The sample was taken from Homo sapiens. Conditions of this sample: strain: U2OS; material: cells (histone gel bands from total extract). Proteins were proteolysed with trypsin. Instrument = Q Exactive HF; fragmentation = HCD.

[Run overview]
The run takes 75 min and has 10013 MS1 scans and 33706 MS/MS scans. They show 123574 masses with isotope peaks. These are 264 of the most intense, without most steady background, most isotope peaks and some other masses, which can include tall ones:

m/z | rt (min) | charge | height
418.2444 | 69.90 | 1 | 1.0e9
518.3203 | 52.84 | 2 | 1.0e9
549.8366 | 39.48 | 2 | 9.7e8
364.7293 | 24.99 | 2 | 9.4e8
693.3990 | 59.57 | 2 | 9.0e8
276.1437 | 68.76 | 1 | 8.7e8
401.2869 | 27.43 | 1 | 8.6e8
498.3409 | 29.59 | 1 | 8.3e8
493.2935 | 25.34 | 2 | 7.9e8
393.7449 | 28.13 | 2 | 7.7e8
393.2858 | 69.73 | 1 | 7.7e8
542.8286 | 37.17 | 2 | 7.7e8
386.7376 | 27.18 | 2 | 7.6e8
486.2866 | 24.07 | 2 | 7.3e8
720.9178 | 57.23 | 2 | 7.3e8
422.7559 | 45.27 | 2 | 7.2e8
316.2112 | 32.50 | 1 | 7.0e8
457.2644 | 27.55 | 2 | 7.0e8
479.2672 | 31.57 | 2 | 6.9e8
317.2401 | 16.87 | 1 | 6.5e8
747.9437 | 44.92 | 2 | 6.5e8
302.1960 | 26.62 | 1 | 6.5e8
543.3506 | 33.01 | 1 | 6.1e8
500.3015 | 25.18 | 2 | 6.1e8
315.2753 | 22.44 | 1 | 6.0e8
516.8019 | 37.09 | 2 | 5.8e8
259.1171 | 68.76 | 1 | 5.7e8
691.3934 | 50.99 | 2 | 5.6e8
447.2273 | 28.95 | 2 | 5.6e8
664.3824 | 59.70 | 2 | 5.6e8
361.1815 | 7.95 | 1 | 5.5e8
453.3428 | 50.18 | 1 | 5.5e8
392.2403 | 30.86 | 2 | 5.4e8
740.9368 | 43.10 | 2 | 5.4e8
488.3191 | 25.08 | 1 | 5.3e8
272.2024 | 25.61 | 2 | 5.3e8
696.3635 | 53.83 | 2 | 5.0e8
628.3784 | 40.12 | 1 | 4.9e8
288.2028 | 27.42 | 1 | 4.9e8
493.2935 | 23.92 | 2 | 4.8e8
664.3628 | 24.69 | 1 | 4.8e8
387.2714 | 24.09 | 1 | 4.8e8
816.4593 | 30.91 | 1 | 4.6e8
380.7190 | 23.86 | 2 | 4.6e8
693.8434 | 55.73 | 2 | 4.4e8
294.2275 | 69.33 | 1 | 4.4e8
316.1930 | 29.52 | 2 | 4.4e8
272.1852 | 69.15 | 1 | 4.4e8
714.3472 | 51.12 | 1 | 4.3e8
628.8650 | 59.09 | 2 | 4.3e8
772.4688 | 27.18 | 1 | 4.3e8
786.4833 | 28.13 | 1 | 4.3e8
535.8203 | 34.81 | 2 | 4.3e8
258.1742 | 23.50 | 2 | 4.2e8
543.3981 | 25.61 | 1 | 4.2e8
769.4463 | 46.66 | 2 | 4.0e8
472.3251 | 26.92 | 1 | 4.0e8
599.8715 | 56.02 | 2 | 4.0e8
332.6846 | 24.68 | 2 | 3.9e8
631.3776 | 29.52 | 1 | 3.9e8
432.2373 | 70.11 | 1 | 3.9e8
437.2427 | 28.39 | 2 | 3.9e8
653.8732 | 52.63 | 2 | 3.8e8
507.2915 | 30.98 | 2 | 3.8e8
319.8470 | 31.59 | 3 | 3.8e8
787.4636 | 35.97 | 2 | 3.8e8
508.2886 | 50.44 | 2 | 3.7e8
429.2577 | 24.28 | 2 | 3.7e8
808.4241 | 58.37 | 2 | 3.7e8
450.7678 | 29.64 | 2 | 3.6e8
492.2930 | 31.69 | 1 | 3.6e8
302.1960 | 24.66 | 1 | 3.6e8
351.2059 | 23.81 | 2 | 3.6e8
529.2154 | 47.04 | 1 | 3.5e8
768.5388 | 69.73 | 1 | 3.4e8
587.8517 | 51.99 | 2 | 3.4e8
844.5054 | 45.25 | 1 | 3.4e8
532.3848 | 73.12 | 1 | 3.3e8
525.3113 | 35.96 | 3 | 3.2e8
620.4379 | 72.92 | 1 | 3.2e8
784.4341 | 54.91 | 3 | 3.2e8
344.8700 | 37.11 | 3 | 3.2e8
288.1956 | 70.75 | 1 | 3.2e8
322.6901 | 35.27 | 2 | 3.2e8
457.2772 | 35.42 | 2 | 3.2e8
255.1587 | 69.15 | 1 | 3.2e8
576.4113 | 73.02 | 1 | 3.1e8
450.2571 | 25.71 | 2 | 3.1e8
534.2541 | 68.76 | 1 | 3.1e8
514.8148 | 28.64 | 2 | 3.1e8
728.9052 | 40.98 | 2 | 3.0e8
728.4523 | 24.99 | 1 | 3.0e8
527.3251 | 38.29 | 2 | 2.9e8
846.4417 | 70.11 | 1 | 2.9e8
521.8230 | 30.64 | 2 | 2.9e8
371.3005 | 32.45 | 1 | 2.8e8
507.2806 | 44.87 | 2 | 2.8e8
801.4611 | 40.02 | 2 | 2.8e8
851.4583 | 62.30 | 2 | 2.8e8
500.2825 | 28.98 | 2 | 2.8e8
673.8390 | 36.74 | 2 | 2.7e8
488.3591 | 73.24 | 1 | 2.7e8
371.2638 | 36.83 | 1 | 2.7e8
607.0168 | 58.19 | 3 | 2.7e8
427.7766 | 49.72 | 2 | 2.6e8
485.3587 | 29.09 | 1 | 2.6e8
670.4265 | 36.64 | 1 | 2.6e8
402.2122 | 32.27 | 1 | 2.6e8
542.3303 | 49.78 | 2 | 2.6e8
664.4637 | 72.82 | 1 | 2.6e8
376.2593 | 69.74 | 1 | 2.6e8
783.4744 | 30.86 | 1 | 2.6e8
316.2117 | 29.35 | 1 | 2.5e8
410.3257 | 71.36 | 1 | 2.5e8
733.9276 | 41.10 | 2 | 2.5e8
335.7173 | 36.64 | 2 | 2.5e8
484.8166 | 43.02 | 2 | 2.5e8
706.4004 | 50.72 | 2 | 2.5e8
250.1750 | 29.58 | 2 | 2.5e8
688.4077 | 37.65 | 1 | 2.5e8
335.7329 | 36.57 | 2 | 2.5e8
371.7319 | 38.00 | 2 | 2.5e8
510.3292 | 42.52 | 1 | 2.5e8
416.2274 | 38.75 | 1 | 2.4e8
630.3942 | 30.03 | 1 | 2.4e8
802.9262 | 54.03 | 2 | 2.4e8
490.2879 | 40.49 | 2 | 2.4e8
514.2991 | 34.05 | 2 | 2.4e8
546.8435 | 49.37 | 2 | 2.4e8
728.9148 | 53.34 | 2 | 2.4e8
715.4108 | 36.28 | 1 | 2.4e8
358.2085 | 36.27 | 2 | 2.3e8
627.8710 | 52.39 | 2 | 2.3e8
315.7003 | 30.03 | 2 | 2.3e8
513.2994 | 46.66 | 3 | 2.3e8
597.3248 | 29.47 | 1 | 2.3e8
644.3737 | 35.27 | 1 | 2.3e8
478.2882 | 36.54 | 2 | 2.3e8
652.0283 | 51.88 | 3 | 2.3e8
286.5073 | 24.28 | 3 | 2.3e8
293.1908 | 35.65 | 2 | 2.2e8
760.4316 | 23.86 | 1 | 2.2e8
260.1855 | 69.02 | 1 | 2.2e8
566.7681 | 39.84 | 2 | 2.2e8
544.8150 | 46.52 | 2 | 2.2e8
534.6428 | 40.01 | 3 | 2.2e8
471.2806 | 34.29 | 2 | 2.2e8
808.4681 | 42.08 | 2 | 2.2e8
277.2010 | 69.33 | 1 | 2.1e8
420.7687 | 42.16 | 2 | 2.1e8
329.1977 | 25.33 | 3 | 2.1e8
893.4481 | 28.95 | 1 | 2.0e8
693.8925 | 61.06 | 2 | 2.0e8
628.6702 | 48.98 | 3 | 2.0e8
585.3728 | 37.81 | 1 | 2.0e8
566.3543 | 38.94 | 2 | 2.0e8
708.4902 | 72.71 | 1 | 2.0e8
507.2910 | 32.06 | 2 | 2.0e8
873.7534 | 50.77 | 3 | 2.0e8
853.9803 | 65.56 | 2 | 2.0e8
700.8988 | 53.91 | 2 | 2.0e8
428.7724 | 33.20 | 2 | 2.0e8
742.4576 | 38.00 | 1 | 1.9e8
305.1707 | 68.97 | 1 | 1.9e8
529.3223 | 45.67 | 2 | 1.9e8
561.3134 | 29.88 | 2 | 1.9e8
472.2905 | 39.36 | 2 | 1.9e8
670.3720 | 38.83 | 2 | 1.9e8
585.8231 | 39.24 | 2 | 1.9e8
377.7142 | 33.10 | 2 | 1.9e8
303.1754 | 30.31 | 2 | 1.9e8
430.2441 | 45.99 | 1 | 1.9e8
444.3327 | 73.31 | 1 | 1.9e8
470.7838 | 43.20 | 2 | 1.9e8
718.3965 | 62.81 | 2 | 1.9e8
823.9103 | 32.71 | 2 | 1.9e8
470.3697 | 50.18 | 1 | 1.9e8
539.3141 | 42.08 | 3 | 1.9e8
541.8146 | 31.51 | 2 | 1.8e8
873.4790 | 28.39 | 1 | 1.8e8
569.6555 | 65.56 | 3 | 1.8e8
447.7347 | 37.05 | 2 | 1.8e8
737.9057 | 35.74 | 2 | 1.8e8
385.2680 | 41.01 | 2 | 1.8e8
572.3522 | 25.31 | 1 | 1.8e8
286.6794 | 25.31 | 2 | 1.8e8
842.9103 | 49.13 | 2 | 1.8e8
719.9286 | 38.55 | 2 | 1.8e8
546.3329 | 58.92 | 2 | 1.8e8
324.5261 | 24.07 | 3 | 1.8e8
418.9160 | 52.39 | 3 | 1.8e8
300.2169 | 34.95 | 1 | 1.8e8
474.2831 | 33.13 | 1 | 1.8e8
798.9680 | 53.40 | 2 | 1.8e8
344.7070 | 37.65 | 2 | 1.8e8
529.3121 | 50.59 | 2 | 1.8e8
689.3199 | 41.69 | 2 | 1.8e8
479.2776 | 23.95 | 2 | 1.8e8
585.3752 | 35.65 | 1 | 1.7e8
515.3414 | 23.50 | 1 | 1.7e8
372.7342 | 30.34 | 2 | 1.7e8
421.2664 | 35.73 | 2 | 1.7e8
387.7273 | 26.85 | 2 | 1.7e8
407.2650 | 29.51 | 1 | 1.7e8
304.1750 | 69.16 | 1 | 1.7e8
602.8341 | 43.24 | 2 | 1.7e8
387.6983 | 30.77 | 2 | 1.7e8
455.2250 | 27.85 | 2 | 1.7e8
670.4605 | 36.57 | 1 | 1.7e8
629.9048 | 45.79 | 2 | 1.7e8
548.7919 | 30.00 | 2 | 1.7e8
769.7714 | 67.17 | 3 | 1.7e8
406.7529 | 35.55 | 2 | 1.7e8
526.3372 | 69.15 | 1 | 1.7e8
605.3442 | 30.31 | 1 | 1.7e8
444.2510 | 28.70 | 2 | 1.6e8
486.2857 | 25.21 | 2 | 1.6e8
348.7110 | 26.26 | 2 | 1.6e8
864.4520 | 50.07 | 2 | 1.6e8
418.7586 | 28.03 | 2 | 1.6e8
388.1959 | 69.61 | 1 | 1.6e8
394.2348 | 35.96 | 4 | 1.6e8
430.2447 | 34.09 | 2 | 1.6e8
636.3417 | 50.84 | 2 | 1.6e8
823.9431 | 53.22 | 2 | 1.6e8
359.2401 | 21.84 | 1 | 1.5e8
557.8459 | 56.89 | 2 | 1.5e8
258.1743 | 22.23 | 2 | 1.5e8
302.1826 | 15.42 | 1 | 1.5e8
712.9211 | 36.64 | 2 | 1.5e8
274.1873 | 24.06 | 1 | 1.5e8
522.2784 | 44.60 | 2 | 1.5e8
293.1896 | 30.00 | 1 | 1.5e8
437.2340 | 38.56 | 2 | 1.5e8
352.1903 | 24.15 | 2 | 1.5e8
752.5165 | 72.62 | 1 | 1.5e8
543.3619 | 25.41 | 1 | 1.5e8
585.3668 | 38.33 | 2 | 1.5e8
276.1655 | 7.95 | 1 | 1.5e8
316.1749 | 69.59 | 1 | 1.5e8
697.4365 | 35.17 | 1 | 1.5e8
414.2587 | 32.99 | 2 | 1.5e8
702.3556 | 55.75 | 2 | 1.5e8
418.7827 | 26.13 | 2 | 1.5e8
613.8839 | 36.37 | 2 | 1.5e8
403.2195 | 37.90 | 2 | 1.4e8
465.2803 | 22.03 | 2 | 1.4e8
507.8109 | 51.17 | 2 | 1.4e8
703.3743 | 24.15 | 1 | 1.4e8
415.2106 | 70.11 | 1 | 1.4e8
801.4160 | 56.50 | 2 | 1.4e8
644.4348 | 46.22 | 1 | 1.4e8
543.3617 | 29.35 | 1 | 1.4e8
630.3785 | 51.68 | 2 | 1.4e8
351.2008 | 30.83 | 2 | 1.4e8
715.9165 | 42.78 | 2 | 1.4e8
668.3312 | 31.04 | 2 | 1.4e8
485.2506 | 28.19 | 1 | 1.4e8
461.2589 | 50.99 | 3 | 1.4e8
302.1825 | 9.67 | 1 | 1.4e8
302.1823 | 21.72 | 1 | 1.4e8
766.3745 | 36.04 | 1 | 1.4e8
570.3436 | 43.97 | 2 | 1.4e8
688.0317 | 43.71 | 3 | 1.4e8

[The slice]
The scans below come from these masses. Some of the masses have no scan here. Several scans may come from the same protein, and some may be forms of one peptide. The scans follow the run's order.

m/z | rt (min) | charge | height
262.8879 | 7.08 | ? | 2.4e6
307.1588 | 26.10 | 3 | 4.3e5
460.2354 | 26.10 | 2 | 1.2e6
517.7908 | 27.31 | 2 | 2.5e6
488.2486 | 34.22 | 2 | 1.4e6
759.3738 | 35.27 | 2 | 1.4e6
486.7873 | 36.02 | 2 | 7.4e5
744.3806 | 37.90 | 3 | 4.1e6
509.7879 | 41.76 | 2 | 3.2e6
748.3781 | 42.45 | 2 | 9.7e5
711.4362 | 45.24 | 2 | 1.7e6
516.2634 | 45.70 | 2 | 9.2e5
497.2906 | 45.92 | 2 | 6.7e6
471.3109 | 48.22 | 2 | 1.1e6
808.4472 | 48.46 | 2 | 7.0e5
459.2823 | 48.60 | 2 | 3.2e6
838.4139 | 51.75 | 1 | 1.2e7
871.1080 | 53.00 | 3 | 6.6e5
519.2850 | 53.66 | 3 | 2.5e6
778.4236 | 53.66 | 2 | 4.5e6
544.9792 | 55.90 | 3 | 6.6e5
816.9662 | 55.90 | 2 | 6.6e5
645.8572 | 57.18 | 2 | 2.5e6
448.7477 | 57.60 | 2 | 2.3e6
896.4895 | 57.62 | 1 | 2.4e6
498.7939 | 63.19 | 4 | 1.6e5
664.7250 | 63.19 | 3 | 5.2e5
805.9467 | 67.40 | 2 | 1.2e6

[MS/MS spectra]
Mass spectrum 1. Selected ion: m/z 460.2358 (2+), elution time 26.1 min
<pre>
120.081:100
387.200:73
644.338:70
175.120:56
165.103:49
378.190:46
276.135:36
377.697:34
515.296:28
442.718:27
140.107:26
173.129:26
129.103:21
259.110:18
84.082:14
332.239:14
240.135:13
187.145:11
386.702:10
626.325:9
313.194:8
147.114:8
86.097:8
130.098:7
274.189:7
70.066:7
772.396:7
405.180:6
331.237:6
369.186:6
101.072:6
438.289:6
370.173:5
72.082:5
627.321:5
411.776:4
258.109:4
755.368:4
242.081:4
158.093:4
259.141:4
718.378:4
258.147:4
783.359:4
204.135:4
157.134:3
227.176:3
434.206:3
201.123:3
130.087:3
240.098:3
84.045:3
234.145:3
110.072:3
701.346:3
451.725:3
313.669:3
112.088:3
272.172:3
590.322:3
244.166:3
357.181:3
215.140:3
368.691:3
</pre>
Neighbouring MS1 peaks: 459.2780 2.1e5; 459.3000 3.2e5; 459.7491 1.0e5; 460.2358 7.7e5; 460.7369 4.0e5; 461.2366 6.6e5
Identified fragments:
* 175.12 = y1
* 387.20 = y3
* 515.30 = y4
* 644.34 = y5
* 772.40 = y6
* 386.70 = y6++
* 276.14 = b2
* 405.18 = b3
* 158.09 = y1-NH3
* 369.19 = y3-H2O
* 370.17 = y3-NH3
* 626.33 = y5-H2O
* 313.67 = y5-H2O++
* 755.37 = y6-NH3
* 377.70 = y6-H2O++
* 378.19 = y6-NH3++
* 259.11 = b2-NH3
* 451.73 = parent-NH3++
* 240.10 = int. QE-H2O
* 240.14 = int. EK-H2O
* 258.11 = int. QE
* 258.15 = int. EK
* 70.07 = immonium P
* 84.05 = immonium E-H2O
* 84.08 = immonium K-NH3
* 101.07 = immonium Q
* 112.09 = immonium R-NH3
* 120.08 = immonium F
Rank 1: FQEKPDR
Match confidence: very high
Protein: Secernin-1 (SCRN1, Q12765)

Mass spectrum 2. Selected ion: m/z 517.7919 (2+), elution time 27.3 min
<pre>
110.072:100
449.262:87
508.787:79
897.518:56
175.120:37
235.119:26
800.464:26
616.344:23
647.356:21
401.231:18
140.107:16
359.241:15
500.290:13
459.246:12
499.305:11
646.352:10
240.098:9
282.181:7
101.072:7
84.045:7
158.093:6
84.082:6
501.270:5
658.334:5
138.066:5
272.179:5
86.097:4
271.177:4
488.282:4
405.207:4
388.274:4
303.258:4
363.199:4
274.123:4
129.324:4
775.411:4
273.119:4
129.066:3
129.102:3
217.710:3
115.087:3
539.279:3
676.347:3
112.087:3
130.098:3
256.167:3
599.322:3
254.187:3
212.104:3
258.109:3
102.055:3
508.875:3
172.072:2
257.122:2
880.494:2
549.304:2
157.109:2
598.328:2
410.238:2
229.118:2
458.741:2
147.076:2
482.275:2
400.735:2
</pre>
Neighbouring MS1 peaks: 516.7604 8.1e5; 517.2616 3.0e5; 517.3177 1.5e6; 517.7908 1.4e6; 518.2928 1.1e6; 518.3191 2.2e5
Identified fragments:
* 175.12 = y1
* 359.24 = y2
* 488.28 = y3
* 616.34 = y4
* 800.46 = y5
* 400.74 = y5++
* 897.52 = y6
* 449.26 = y6++
* 235.12 = b2
* 676.35 = b5
* 157.11 = y1-H2O
* 158.09 = y1-NH3
* 598.33 = y4-H2O
* 599.32 = y4-NH3
* 880.49 = y6-NH3
* 401.23 = b3-H2O
* 658.33 = b5-H2O
* 508.79 = parent-H2O++
* 240.10 = int. QE-H2O
* 254.19 = int. PK[Propionyl]-CO
* 258.11 = int. QE
* 282.18 = int. PK[Propionyl]
* 410.24 = int. PK[Propionyl]Q
* 84.05 = immonium E-H2O
* 101.07 = immonium Q
* 102.06 = immonium E
* 110.07 = immonium H
* 112.09 = immonium R-NH3
Rank 1: HPK[Propionyl]QEK[Propionyl]R
Match confidence: high
Protein: Monocarboxylate transporter 1 (SLC16A1, P53985)

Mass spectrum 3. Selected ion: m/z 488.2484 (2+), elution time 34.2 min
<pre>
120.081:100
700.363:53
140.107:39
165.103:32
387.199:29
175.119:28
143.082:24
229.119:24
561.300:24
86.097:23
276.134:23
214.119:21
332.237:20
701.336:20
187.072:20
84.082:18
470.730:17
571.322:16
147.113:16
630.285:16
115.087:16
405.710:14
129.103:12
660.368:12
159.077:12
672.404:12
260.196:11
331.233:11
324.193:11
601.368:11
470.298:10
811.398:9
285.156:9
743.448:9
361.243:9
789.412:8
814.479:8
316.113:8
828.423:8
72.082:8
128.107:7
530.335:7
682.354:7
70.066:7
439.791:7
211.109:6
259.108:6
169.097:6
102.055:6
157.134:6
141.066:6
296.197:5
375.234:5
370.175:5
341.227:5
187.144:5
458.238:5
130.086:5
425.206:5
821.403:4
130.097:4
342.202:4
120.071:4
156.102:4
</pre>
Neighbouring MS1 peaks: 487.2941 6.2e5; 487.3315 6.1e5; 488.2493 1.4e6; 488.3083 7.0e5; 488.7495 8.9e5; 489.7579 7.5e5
Against scan 1, this peptide measures about 56.03 Da heavier. The peaks in common include that scan's b2, y1 and y3. Moved by the same mass: scan 1's y4 to 571.32, y5 to 700.36, y6 to 828.42.
Identified fragments:
* 175.12 = y1
* 387.20 = y3
* 571.32 = y4
* 700.36 = y5
* 828.42 = y6
* 276.13 = b2
* 370.18 = y3-NH3
* 682.35 = y5-H2O
* 811.40 = y6-NH3
* 405.71 = y6-H2O++
* 259.11 = b2-NH3
* 70.07 = immonium P
* 102.06 = immonium E
* 120.08 = immonium F
Rank 1: FQEK[Propionyl]PDR
Match confidence: high
Protein: Secernin-1 (SCRN1, Q12765)

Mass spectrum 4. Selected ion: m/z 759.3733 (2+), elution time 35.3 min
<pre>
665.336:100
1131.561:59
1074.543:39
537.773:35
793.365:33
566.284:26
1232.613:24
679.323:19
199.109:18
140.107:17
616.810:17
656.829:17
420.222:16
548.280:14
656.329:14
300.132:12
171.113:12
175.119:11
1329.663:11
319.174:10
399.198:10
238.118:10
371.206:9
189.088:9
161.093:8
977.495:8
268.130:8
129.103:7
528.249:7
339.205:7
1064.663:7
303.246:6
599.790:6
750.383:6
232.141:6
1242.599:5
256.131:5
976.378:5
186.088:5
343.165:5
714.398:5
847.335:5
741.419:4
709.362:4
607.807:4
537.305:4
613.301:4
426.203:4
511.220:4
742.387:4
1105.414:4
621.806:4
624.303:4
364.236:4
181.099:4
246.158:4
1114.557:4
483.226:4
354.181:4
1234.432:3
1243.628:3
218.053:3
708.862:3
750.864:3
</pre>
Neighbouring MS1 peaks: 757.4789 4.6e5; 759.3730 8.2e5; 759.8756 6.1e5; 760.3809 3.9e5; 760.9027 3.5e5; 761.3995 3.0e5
Identified fragments:
* 175.12 = y1
* 232.14 = y2
* 319.17 = y3
* 420.22 = y4
* 548.28 = y5
* 679.32 = y6
* 793.37 = y7
* 977.50 = y8
* 1074.54 = y9
* 537.77 = y9++
* 1131.56 = y10
* 566.28 = y10++
* 1232.61 = y11
* 616.81 = y11++
* 1329.66 = y12
* 665.34 = y12++
* 189.09 = b2
* 607.81 = y11-H2O++
* 656.33 = y12-H2O++
* 656.83 = y12-NH3++
* 268.13 = b3-H2O
* 426.20 = b5-H2O
* 161.09 = a2
* 750.86 = parent-NH3++
* 171.11 = int. PT-CO
* 181.10 = int. PT-H2O
* 199.11 = int. PT
* 238.12 = int. PTG-H2O
* 256.13 = int. PTG
* 339.21 = int. GPK[Propionyl]
* 343.17 = int. SPTG
* 537.31 = int. PTGPK[Propionyl]
Rank 1: TSPTGPK[Propionyl]NMQTSGR
Match confidence: high
Protein: Microtubule-associated protein RP/EB family member 3 (MAPRE3, Q9UPY8)

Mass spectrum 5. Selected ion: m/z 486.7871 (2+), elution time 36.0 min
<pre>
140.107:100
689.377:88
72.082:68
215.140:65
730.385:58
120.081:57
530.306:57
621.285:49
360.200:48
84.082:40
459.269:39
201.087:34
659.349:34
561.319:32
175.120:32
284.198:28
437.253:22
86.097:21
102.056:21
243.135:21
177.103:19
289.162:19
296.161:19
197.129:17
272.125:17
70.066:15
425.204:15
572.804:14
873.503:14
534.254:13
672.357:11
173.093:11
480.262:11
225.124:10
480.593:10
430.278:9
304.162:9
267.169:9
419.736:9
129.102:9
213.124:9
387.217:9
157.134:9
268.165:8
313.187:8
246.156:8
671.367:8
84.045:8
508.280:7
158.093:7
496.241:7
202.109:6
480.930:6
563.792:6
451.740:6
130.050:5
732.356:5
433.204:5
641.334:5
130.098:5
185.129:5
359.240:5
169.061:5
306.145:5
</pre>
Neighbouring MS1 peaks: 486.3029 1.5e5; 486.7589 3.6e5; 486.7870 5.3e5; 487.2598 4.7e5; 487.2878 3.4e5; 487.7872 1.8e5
Identified fragments:
* 175.12 = y1
* 246.16 = y2
* 430.28 = y3
* 561.32 = y4
* 689.38 = y5
* 873.50 = y6
* 437.25 = y6++
* 284.20 = b2
* 158.09 = y1-NH3
* 672.36 = y5-NH3
* 267.17 = b2-NH3
* 72.08 = immonium V
* 84.05 = immonium Q-NH3
Rank 1: VK[Propionyl]QMK[Propionyl]AR
Match confidence: high
Protein: Isoform 2 of Probable thioesterase PNKD (PNKD, Q8N490-2)

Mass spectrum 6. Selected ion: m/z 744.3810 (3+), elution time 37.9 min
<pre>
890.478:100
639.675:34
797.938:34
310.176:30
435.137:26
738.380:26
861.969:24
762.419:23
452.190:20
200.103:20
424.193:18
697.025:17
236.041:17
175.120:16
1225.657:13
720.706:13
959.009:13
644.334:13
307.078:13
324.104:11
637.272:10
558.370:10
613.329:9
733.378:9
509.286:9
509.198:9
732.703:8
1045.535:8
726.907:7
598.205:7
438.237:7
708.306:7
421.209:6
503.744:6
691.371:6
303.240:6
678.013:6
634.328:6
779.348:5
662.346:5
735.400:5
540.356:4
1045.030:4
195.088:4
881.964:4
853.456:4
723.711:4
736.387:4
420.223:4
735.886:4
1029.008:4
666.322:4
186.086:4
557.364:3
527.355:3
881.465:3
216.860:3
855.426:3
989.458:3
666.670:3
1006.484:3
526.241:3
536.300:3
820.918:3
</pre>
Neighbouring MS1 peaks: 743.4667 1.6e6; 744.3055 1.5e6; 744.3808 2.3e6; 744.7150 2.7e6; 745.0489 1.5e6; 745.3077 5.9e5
Identified fragments:
* 175.12 = y1
* 662.35 = y6
* 733.38 = y7
* 536.30 = y10++
* 1225.66 = y12
* 613.33 = y12++
* 726.91 = y14++
* 762.42 = y15++
* 797.94 = y16++
* 861.97 = y17++
* 890.48 = y18++
* 959.01 = y19++
* 678.01 = y20+++
* 1045.03 = y21++
* 697.03 = y21+++
* 720.71 = y22+++
* 200.10 = b3
* 452.19 = b5
* 637.27 = b7
* 708.31 = b8
* 779.35 = b9
* 1006.48 = b11
* 503.74 = b11++
* 820.92 = b18++
* 1029.01 = b22++
* 644.33 = y6-H2O
* 853.46 = y17-NH3++
* 881.47 = y18-H2O++
* 881.96 = y18-NH3++
* 989.46 = b11-NH3
* 855.43 = b19-H2O++
* 424.19 = a5
* 738.38 = parent-H2O+++
* 186.09 = int. GQ
* 195.09 = int. HG
* 1045.54 = y21++ iso1
Rank 1: AAGDHGQAAARPGPGK[Propionyl]AASLSER
Match confidence: moderate
Protein: Testis-specific Y-encoded-like protein 5 (TSPYL5, Q86VY4), if the peptide is right

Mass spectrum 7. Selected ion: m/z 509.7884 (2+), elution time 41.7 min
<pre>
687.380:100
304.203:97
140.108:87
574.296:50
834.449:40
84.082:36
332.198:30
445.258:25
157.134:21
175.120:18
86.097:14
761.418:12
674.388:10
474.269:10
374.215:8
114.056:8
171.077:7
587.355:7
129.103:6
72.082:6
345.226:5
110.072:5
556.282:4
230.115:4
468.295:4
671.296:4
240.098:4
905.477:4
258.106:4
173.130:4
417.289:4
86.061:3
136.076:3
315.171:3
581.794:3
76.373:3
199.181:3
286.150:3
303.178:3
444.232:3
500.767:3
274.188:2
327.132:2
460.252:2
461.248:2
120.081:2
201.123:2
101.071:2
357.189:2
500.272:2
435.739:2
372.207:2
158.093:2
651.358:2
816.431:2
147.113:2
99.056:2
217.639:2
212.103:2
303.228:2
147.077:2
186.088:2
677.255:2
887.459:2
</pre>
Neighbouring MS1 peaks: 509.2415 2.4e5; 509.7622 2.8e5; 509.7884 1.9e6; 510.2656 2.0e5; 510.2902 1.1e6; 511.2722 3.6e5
Identified fragments:
* 175.12 = y1
* 303.18 = y2
* 374.22 = y3
* 445.26 = y4
* 574.30 = y5
* 687.38 = y6
* 834.45 = y7
* 332.20 = b2
* 158.09 = y1-NH3
* 286.15 = y2-NH3
* 357.19 = y3-NH3
* 556.28 = y5-H2O
* 816.43 = y7-H2O
* 315.17 = b2-NH3
* 157.13 = a1
* 304.20 = a2
* 417.29 = a3
* 86.10 = immonium L/I
* 101.07 = immonium Q
* 120.08 = immonium F
Rank 1: K[Propionyl]FIEAAQR
Match confidence: high
Protein: COP9 signalosome complex subunit 4 (COPS4, Q9BT78)

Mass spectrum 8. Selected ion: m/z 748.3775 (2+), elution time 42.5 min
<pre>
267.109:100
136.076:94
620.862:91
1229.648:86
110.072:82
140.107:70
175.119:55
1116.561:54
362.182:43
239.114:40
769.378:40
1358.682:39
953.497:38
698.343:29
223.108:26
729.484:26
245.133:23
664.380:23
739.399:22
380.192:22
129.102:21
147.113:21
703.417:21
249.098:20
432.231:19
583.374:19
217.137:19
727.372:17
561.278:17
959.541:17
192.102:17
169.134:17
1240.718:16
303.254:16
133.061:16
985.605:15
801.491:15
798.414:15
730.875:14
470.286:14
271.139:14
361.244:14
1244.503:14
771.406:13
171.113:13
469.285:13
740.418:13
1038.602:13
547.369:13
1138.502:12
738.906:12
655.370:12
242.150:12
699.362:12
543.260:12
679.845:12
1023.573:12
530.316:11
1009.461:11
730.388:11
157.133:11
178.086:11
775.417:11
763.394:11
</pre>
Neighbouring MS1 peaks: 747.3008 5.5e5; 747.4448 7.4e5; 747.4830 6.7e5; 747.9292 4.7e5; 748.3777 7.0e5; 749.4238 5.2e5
Identified fragments:
* 175.12 = y1
* 432.23 = y3
* 561.28 = y4
* 698.34 = y5
* 769.38 = y6
* 953.50 = y7
* 1116.56 = y8
* 1229.65 = y9
* 1358.68 = y10
* 679.85 = y10++
* 267.11 = b2
* 380.19 = b3
* 543.26 = b4
* 727.37 = b5
* 798.41 = b6
* 249.10 = b2-H2O
* 362.18 = b3-H2O
* 239.11 = a2
* 110.07 = immonium H
* 136.08 = immonium Y
Rank 1: HELYK[Propionyl]AHEWAR
Match confidence: high
Protein: Secernin-1 (SCRN1, Q12765)

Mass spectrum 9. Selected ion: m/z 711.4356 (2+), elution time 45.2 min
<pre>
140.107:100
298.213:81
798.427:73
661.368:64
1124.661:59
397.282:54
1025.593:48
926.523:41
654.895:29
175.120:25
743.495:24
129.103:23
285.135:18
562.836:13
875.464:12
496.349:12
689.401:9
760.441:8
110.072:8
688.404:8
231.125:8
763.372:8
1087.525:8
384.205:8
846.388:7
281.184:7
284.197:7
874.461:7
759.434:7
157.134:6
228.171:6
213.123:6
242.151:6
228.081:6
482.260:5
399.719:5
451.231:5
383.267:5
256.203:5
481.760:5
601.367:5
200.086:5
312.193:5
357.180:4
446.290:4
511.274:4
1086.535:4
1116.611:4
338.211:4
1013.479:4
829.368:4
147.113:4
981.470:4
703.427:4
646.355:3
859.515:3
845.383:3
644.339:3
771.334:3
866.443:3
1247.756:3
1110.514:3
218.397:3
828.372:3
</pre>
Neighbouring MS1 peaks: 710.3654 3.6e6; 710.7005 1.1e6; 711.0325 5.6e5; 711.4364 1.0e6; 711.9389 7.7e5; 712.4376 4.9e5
Identified fragments:
* 175.12 = y1
* 451.23 = y3
* 661.37 = y5
* 798.43 = y6
* 399.72 = y6++
* 926.52 = y7
* 1025.59 = y8
* 1124.66 = y9
* 562.84 = y9++
* 654.90 = y10++
* 298.21 = b2
* 397.28 = b3
* 496.35 = b4
* 1247.76 = b10
* 644.34 = y5-NH3
* 281.18 = b2-NH3
* 743.50 = b6-H2O
* 228.17 = int. VK
* 256.20 = int. K[Propionyl]V-CO
* 284.20 = int. K[Propionyl]V
* 383.27 = int. K[Propionyl]VV
* 110.07 = immonium H
Rank 1: IK[Propionyl]VVKHPIFER
Match confidence: high
Protein: DnaJ homolog subfamily B member 11 (DNAJB11, Q9UBS4)

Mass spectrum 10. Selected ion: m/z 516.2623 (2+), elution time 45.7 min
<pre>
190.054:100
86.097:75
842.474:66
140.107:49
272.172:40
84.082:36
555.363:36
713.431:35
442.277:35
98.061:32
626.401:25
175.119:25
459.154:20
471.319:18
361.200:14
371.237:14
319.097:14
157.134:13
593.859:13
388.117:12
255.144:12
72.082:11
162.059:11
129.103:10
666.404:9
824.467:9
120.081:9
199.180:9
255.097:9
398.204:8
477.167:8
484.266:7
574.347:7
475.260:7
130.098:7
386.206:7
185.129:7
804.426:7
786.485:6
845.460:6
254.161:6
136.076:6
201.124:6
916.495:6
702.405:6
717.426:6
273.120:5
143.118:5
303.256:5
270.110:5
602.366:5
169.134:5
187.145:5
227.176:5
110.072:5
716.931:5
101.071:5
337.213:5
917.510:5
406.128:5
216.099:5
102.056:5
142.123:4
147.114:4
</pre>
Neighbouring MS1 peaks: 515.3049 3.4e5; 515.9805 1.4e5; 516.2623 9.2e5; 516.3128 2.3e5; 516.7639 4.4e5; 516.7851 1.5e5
Identified fragments:
* 175.12 = y1
* 272.17 = y2
* 371.24 = y3
* 442.28 = y4
* 555.36 = y5
* 626.40 = y6
* 713.43 = y7
* 842.47 = y8
* 190.05 = b1
* 319.10 = b2
* 406.13 = b3
* 477.17 = b4
* 254.16 = y2-H2O
* 255.14 = y2-NH3
* 824.47 = y8-H2O
* 255.10 = b2-CH4SO
* 388.12 = b3-H2O
* 459.15 = b4-H2O
* 162.06 = a1
* 484.27 = parent-CH4SO++
* 157.13 = int. AL-CO
* 185.13 = int. AL
* 72.08 = immonium V
* 86.10 = immonium L/I
* 102.06 = immonium E
Rank 1: [Acetyl]-M[Oxidation]ESALAVPR
Match confidence: very high
Protein: Trans-3-hydroxy-L-proline dehydratase (L3HYPDH, Q96EM0)

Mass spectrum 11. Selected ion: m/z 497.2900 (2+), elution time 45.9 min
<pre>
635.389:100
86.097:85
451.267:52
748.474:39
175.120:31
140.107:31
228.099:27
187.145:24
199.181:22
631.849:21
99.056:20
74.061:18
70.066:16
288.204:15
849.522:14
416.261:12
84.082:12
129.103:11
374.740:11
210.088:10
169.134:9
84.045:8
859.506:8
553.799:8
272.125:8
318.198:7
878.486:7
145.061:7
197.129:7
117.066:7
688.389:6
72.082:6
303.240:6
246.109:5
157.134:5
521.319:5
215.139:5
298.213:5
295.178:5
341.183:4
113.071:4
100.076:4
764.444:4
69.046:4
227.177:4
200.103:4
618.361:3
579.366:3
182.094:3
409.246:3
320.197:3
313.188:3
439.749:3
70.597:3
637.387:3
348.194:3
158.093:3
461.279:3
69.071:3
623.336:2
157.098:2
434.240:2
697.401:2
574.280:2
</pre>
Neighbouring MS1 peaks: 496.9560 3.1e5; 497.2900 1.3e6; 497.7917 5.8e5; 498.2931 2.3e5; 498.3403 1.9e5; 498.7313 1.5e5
Identified fragments:
* 175.12 = y1
* 288.20 = y2
* 451.27 = y3
* 635.39 = y4
* 318.20 = y4++
* 748.47 = y5
* 374.74 = y5++
* 849.52 = y6
* 145.06 = b2
* 246.11 = b3
* 158.09 = y1-NH3
* 434.24 = y3-NH3
* 618.36 = y4-NH3
* 416.26 = y6-H2O++
* 228.10 = b3-H2O
* 341.18 = b4-H2O
* 117.07 = a2
* 187.15 = int. TI-CO
* 197.13 = int. TI-H2O
* 215.14 = int. TI
* 298.21 = int. IK[Propionyl]
* 320.20 = int. K[Propionyl]Y-CO
* 348.19 = int. K[Propionyl]Y
* 461.28 = int. IK[Propionyl]Y
* 74.06 = immonium T
* 86.10 = immonium L/I
Rank 1: GSTIK[Propionyl]YLR
Match confidence: high
Protein: U6 snRNA-associated Sm-like protein LSm4 (LSM4, Q9Y4Z0)

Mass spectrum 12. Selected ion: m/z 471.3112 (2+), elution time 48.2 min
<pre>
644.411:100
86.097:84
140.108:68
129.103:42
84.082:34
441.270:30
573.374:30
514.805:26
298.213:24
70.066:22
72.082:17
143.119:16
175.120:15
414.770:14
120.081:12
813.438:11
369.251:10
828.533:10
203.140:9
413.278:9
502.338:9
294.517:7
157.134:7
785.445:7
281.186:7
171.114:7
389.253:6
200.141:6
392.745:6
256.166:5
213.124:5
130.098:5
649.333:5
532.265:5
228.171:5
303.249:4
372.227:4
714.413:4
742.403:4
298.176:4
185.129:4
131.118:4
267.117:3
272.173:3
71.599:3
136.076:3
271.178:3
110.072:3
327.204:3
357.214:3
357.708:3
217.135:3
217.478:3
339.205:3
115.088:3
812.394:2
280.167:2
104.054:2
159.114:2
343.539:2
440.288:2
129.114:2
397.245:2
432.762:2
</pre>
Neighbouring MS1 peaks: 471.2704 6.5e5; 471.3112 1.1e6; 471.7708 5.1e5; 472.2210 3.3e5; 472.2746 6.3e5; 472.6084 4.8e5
Identified fragments:
* 175.12 = y1
* 389.25 = y3
* 502.34 = y4
* 573.37 = y5
* 644.41 = y6
* 828.53 = y7
* 414.77 = y7++
* 298.21 = b2
* 369.25 = b3
* 440.29 = b4
* 271.18 = y2-NH3
* 372.23 = y3-NH3
* 281.19 = b2-NH3
* 157.13 = int. AI-CO
* 185.13 = int. AI
* 228.17 = int. K[Propionyl]A-CO
* 256.17 = int. K[Propionyl]A
* 327.20 = int. K[Propionyl]AA
* 357.21 = int. AAIT
* 86.10 = immonium L/I
* 129.11 = immonium R
Rank 1: LK[Propionyl]AAITIR
Match confidence: high
Protein: ATP-binding cassette sub-family E member 1 (ABCE1, P61221)

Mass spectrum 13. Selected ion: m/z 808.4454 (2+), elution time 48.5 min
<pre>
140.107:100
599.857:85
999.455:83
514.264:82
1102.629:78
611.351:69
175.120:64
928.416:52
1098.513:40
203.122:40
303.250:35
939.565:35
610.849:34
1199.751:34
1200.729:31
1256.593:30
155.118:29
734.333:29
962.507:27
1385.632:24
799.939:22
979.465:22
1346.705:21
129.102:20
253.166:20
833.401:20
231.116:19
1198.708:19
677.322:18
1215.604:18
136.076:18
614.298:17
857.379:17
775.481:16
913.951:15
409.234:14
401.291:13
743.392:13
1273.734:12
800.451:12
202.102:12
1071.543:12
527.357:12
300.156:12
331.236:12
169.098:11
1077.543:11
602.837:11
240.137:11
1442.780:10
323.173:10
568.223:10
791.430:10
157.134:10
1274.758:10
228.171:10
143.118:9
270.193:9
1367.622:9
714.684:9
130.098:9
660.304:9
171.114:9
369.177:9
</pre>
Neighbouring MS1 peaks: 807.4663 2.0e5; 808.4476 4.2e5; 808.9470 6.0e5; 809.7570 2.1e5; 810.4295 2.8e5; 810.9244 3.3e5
Identified fragments:
* 175.12 = y1
* 401.29 = y3
* 939.57 = y7
* 1102.63 = y8
* 1346.71 = y10
* 270.19 = b2
* 514.26 = b4
* 677.32 = b5
* 1215.60 = b9
* 743.39 = y11-NH3++
* 253.17 = b2-NH3
* 660.30 = b5-NH3
* 799.94 = parent-NH3++
* 136.08 = immonium Y
Rank 1: IREDYPQK[Propionyl]EILR
Match confidence: low
Protein: Beta-citrylglutamate synthase B (RIMKLB, Q9ULI2), if the peptide is right

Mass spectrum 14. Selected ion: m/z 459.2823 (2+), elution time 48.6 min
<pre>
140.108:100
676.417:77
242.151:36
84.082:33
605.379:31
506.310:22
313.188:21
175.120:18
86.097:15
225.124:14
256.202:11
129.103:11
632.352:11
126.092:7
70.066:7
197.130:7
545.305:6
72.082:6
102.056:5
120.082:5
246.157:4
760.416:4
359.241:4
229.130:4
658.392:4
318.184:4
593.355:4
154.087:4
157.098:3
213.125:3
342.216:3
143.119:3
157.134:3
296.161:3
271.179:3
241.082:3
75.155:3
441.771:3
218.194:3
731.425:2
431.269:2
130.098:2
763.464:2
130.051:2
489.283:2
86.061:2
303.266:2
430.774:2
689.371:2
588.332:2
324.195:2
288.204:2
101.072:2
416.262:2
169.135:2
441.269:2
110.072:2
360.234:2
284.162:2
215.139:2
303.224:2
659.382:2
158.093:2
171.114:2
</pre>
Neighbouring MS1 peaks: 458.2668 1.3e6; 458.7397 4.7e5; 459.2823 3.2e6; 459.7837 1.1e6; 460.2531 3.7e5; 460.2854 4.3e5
Identified fragments:
* 175.12 = y1
* 246.16 = y2
* 359.24 = y3
* 506.31 = y4
* 605.38 = y5
* 676.42 = y6
* 430.77 = y7++
* 242.15 = b2
* 313.19 = b3
* 158.09 = y1-NH3
* 229.13 = y2-NH3
* 342.22 = y3-NH3
* 489.28 = y4-NH3
* 225.12 = b2-NH3
* 296.16 = b3-NH3
* 143.12 = int. AV-CO
* 171.11 = int. AV
* 318.18 = int. AVF
* 431.27 = int. AVFL
* 72.08 = immonium V
* 86.10 = immonium L/I
* 120.08 = immonium F
Rank 1: GK[Propionyl]AVFLAR
Match confidence: high
Protein: Beta-citrylglutamate synthase B (RIMKLB, Q9ULI2) (or a close relative)

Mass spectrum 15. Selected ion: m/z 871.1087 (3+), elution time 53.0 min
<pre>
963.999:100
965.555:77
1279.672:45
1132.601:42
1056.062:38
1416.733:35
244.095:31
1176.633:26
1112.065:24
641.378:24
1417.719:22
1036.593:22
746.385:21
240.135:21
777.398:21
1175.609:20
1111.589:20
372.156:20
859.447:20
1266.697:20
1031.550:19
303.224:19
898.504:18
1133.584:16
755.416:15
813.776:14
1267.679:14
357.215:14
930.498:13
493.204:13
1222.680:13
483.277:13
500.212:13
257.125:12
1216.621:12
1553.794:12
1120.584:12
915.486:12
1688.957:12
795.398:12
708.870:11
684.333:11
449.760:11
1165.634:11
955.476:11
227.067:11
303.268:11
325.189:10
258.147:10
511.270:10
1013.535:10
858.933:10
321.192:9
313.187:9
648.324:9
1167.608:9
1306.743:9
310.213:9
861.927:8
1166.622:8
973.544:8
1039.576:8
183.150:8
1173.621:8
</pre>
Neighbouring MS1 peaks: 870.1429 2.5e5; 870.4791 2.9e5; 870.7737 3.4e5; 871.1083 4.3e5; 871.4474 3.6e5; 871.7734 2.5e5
Identified fragments:
* 746.39 = y6
* 930.50 = y8
* 1031.55 = y9
* 1132.60 = y10
* 1279.67 = y11
* 1416.73 = y12
* 708.87 = y12++
* 1553.79 = y13
* 777.40 = y13++
* 858.93 = y14++
* 915.49 = y15++
* 964.00 = y16++
* 1056.06 = y17++
* 244.10 = b2
* 372.16 = b3
* 500.21 = b4
* 684.33 = b5
* 1013.54 = y9-H2O
* 955.48 = y16-NH3++
* 1111.59 = y18-NH3++
* 1175.61 = y19-NH3++
* 227.07 = b2-NH3
* 257.13 = int. QQ
* 313.19 = int. QK[Propionyl]
* 511.27 = int. PLYH
* 795.40 = int. PLYHHF
Rank 1: DQQQK[Propionyl]PLYHHFTTAINTENIR isolated at M+1
Match confidence: high
Protein: Guanine nucleotide-binding protein subunit alpha-13 (GNA13, Q14344)

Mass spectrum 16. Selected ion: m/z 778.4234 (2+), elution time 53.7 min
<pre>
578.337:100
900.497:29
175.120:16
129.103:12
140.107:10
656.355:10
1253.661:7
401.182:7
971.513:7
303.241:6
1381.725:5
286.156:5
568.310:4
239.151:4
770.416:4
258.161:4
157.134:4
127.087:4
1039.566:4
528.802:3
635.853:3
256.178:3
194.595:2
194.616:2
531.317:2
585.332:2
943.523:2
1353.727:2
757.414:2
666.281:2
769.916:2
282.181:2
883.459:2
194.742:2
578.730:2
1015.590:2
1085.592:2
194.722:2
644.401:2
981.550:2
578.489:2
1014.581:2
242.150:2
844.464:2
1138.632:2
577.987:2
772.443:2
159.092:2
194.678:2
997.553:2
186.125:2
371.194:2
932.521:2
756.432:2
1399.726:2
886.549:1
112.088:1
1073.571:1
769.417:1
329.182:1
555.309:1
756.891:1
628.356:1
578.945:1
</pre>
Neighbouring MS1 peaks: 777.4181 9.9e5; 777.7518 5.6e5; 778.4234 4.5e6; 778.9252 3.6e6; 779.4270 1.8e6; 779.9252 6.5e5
Identified fragments:
* 175.12 = y1
* 585.33 = y4
* 900.50 = y7
* 528.80 = y8++
* 578.34 = y9++
* 635.85 = y10++
* 286.16 = b2
* 401.18 = b3
* 656.36 = b5
* 971.51 = b8
* 1381.73 = b11
* 568.31 = y4-NH3
* 1039.57 = y8-NH3
* 1138.63 = y9-NH3
* 1253.66 = y10-NH3
* 258.16 = a2
* 628.36 = a5
* 943.52 = a8
* 1353.73 = a11
* 769.42 = parent-H2O++
* 769.92 = parent-NH3++
* 256.18 = int. VR
* 282.18 = int. PK[Propionyl]
* 112.09 = immonium R-NH3
* 159.09 = immonium W
Rank 1: VWDVRPFAPK[Propionyl]ER
Match confidence: high
Protein: U5 small nuclear ribonucleoprotein 40 kDa protein (SNRNP40, Q96DI7)

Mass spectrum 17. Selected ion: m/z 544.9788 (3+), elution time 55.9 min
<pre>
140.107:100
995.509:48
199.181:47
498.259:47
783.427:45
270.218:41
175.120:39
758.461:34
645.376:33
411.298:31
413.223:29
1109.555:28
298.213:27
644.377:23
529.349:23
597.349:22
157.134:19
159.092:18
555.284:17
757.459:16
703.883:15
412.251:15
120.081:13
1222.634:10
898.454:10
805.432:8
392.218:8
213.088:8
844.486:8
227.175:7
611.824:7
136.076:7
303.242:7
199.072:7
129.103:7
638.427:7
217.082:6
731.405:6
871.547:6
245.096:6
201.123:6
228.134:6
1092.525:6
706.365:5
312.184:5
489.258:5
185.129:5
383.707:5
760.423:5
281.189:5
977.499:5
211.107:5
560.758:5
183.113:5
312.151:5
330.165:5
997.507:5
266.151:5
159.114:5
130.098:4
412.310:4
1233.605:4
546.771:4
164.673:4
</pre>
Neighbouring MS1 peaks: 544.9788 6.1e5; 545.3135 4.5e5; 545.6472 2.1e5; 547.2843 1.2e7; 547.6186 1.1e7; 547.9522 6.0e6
Identified fragments:
* 175.12 = y1
* 312.18 = y2
* 413.22 = y3
* 597.35 = y4
* 783.43 = y5
* 392.22 = y5++
* 898.45 = y6
* 995.51 = y7
* 498.26 = y7++
* 1109.56 = y8
* 555.28 = y8++
* 1222.63 = y9
* 611.82 = y9++
* 703.88 = y10++
* 760.42 = y11++
* 227.18 = b2
* 411.30 = b3
* 638.43 = b5
* 383.71 = y5-NH3++
* 977.50 = y7-H2O
* 489.26 = y7-H2O++
* 1092.53 = y8-NH3
* 546.77 = y8-NH3++
* 199.18 = a2
* 213.09 = int. PD
* 228.13 = int. IN
* 270.22 = int. LK[Propionyl]-CO
* 298.21 = int. LK[Propionyl]
* 159.09 = immonium W
Rank 1: LLK[Propionyl]INPDWK[Propionyl]THR
Match confidence: high
Protein: Protein-L-histidine N-pros-methyltransferase (METTL9, Q9H1A3)

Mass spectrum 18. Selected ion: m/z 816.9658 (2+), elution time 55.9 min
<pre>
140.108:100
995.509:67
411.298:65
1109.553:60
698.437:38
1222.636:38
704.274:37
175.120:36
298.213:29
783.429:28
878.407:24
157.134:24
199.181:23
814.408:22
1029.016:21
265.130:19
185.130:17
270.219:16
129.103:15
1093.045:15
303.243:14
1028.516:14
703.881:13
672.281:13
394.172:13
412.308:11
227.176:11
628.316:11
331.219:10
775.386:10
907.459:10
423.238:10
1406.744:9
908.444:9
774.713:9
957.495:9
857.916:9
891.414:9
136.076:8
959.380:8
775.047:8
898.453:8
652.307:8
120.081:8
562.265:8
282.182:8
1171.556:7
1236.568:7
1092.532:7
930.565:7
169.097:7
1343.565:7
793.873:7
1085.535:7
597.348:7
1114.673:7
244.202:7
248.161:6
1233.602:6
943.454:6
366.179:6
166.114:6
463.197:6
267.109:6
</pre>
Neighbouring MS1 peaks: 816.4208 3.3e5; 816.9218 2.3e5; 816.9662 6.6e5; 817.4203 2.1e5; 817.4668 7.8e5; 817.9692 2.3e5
The same neutral mass as scan 17, at another charge and at about the same time. Shared peaks include that scan's y1, y4, y5, y6, y7, y8, y9 and y10++.
Identified fragments:
* 175.12 = y1
* 597.35 = y4
* 783.43 = y5
* 898.45 = y6
* 995.51 = y7
* 1109.55 = y8
* 1222.64 = y9
* 703.88 = y10++
* 227.18 = b2
* 411.30 = b3
* 1092.53 = y8-NH3
* 199.18 = a2
* 423.24 = int. K[Propionyl]TH
Rank 1: LLK[Propionyl]INPDWK[Propionyl]THR
Match confidence: high
Protein: Protein-L-histidine N-pros-methyltransferase (METTL9, Q9H1A3)

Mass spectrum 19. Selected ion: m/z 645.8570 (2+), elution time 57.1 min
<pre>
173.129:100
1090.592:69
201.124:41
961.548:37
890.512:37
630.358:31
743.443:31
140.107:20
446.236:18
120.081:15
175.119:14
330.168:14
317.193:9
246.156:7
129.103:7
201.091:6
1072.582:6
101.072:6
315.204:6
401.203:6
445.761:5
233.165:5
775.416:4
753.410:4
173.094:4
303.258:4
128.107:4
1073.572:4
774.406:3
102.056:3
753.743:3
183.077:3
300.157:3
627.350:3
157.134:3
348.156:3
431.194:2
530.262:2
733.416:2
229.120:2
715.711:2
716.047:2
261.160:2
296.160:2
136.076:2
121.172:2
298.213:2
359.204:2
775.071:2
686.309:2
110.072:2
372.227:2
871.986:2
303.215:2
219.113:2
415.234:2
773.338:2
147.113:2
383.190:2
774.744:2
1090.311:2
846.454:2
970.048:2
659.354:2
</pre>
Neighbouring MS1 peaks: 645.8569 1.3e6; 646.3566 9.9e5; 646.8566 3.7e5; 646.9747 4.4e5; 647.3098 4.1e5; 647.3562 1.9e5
Identified fragments:
* 175.12 = y1
* 246.16 = y2
* 317.19 = y3
* 446.24 = y4
* 630.36 = y5
* 743.44 = y6
* 372.23 = y6++
* 890.51 = y7
* 445.76 = y7++
* 961.55 = y8
* 1090.59 = y9
* 201.12 = b2
* 330.17 = b3
* 401.20 = b4
* 1072.58 = y9-H2O
* 1073.57 = y9-NH3
* 383.19 = b4-H2O
* 530.26 = b5-H2O
* 173.13 = a2
* 219.11 = int. AF
* 229.12 = int. VE
* 233.17 = int. FL-CO
* 261.16 = int. FL
* 298.21 = int. LK[Propionyl]
* 300.16 = int. VEA
* 348.16 = int. EAF
* 102.06 = immonium E
* 120.08 = immonium F
Rank 1: TVEAFLK[Propionyl]EAAR
Match confidence: high
Protein: Translation initiation factor eIF2B subunit beta (EIF2B2, P49770)

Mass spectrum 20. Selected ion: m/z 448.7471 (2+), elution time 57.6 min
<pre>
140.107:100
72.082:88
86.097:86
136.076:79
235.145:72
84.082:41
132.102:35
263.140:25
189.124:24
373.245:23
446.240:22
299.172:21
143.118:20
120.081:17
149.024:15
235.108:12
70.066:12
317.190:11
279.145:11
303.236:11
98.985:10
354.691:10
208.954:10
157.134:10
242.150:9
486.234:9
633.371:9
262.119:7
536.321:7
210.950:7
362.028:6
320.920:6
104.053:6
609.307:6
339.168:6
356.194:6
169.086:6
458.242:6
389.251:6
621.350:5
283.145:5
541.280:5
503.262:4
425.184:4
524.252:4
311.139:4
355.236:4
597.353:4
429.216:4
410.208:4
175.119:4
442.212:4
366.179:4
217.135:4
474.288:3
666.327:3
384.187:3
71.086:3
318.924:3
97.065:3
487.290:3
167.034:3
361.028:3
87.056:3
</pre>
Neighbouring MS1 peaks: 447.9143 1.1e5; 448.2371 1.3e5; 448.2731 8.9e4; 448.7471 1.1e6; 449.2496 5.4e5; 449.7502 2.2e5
Identified fragments:
* 132.10 = y1
* 189.12 = y2
* 373.25 = y3
* 487.29 = y4
* 263.14 = b2
* 410.21 = b3
* 524.25 = b4
* 354.69 = b5++
* 355.24 = y3-H2O
* 235.15 = a2
* 242.15 = int. K[Propionyl]G
* 262.12 = int. FN
* 283.15 = int. YF-CO
* 299.17 = int. NK[Propionyl]
* 311.14 = int. YF
* 356.19 = int. NK[Propionyl]G
* 425.18 = int. YFN
* 446.24 = int. FNK[Propionyl]
* 503.26 = int. FNK[Propionyl]G
* 609.31 = int. YFNK[Propionyl]
* 72.08 = immonium V
* 86.10 = immonium L/I
* 87.06 = immonium N
* 120.08 = immonium F
* 136.08 = immonium Y
Rank 1: VYFNK[Propionyl]GL
Match confidence: high
Protein: Sideroflexin-1 (SFXN1, Q9H9B4) (or a close relative)

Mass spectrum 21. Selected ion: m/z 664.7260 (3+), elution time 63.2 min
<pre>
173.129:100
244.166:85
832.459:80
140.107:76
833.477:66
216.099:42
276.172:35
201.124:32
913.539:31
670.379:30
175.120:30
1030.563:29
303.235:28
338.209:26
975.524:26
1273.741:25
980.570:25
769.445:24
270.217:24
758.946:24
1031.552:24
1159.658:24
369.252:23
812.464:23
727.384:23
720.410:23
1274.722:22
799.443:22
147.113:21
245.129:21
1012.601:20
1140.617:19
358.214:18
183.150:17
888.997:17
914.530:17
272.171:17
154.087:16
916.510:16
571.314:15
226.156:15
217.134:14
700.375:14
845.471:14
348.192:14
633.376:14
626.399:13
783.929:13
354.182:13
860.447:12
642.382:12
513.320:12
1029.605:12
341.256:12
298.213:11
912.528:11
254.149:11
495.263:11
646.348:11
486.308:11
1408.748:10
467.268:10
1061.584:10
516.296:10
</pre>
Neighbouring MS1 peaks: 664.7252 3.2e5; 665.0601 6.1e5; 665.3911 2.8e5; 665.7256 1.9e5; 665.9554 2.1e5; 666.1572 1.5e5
Identified fragments:
* 147.11 = y1
* 244.17 = y2
* 913.54 = y8
* 1012.60 = y9
* 1159.66 = y10
* 758.95 = y13++
* 201.12 = b2
* 348.19 = b3
* 720.41 = b6
* 980.57 = b8
* 1408.75 = b12
* 226.16 = y2-H2O
* 646.35 = b11-H2O++
* 914.53 = b16-H2O++
* 173.13 = a2
* 341.26 = int. VKL
* 358.21 = int. PFI
* 486.31 = int. IFKP
Rank 1: SIFKPFIFVDDVKLVPK
Match confidence: very high
Protein: Secernin-1 (SCRN1, Q12765)

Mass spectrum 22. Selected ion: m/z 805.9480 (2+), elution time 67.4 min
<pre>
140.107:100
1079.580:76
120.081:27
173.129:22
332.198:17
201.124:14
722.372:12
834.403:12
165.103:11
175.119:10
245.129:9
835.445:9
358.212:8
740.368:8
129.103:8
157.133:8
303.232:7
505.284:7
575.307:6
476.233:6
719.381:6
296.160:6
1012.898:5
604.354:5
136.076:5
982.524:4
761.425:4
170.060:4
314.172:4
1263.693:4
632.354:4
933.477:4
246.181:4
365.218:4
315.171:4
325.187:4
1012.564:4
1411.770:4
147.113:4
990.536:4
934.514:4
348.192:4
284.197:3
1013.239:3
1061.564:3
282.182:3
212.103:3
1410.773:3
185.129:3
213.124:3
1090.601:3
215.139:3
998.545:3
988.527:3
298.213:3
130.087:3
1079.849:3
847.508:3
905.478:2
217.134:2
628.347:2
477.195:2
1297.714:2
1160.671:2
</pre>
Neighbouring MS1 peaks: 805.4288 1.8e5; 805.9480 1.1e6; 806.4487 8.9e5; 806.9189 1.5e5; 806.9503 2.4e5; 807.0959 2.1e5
Against scan 21, this peptide measures about 381.27 Da lighter. Recurring here: scan 21's b2, b3 and y1.
Identified fragments:
* 147.11 = y1
* 246.18 = y2
* 476.23 = y4
* 575.31 = y5
* 722.37 = y6
* 982.52 = y8
* 1079.58 = y9
* 1263.69 = y10
* 632.35 = y10++
* 1410.77 = y11
* 201.12 = b2
* 348.19 = b3
* 129.10 = y1-H2O
* 130.09 = y1-NH3
* 1061.56 = y9-H2O
* 173.13 = a2
* 358.21 = int. PFI
* 477.20 = int. FVDD
* 505.28 = int. PFIF
* 604.35 = int. PFIFV
* 719.38 = int. PFIFVD
* 120.08 = immonium F
* 1411.77 = y11 iso1
Rank 1: SIFK[Propionyl]PFIFVDDVK
Match confidence: high
Protein: Secernin-1 (SCRN1, Q12765)

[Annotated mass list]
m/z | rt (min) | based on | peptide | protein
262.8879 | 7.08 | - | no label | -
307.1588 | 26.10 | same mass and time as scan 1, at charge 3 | FQEKPDR | SCRN1
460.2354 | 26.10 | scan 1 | FQEKPDR | SCRN1
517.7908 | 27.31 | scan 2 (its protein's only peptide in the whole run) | HPK[Propionyl]QEK[Propionyl]R | SLC16A1 (rests on one peptide)
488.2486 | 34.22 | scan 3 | FQEK[Propionyl]PDR | SCRN1
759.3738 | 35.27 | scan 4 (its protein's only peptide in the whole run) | TSPTGPK[Propionyl]NMQTSGR | MAPRE3 (rests on one peptide)
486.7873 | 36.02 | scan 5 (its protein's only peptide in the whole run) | VK[Propionyl]QMK[Propionyl]AR | PNKD (rests on one peptide)
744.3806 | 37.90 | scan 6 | AAGDHGQAAARPGPGK[Propionyl]AASLSER (uncertain) | TSPYL5, if the peptide is right
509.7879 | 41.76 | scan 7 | K[Propionyl]FIEAAQR | COPS4
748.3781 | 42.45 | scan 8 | HELYK[Propionyl]AHEWAR | SCRN1
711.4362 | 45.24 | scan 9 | IK[Propionyl]VVKHPIFER | DNAJB11
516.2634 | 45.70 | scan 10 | [Acetyl]-M[Oxidation]ESALAVPR | L3HYPDH
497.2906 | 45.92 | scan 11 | GSTIK[Propionyl]YLR | LSM4
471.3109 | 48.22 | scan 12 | LK[Propionyl]AAITIR | ABCE1
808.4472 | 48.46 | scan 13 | IREDYPQK[Propionyl]EILR (only a guess) | RIMKLB, if the peptide is right
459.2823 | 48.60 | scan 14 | GK[Propionyl]AVFLAR | RIMKLB (or a close relative)
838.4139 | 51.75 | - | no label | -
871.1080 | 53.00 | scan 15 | DQQQK[Propionyl]PLYHHFTTAINTENIR isolated at M+1 | GNA13
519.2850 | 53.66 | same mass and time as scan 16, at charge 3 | VWDVRPFAPK[Propionyl]ER | SNRNP40
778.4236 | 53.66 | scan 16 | VWDVRPFAPK[Propionyl]ER | SNRNP40
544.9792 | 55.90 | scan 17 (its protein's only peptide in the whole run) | LLK[Propionyl]INPDWK[Propionyl]THR | METTL9 (rests on one peptide)
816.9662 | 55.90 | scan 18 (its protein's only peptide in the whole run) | LLK[Propionyl]INPDWK[Propionyl]THR | METTL9 (rests on one peptide)
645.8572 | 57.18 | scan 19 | TVEAFLK[Propionyl]EAAR | EIF2B2
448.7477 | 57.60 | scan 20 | VYFNK[Propionyl]GL | SFXN1 (or a close relative)
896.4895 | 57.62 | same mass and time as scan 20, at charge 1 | VYFNK[Propionyl]GL | SFXN1 (or a close relative)
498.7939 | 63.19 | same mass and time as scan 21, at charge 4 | SIFKPFIFVDDVKLVPK | SCRN1
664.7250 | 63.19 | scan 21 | SIFKPFIFVDDVKLVPK | SCRN1
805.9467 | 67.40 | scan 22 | SIFK[Propionyl]PFIFVDDVK | SCRN1

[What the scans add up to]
- Scans 1, 3, 8, 21 and 22: 4 peptides of Secernin-1 (SCRN1, Q12765). These scans cover residues 303-319, 337-343 and 345-355 of its 414 residues.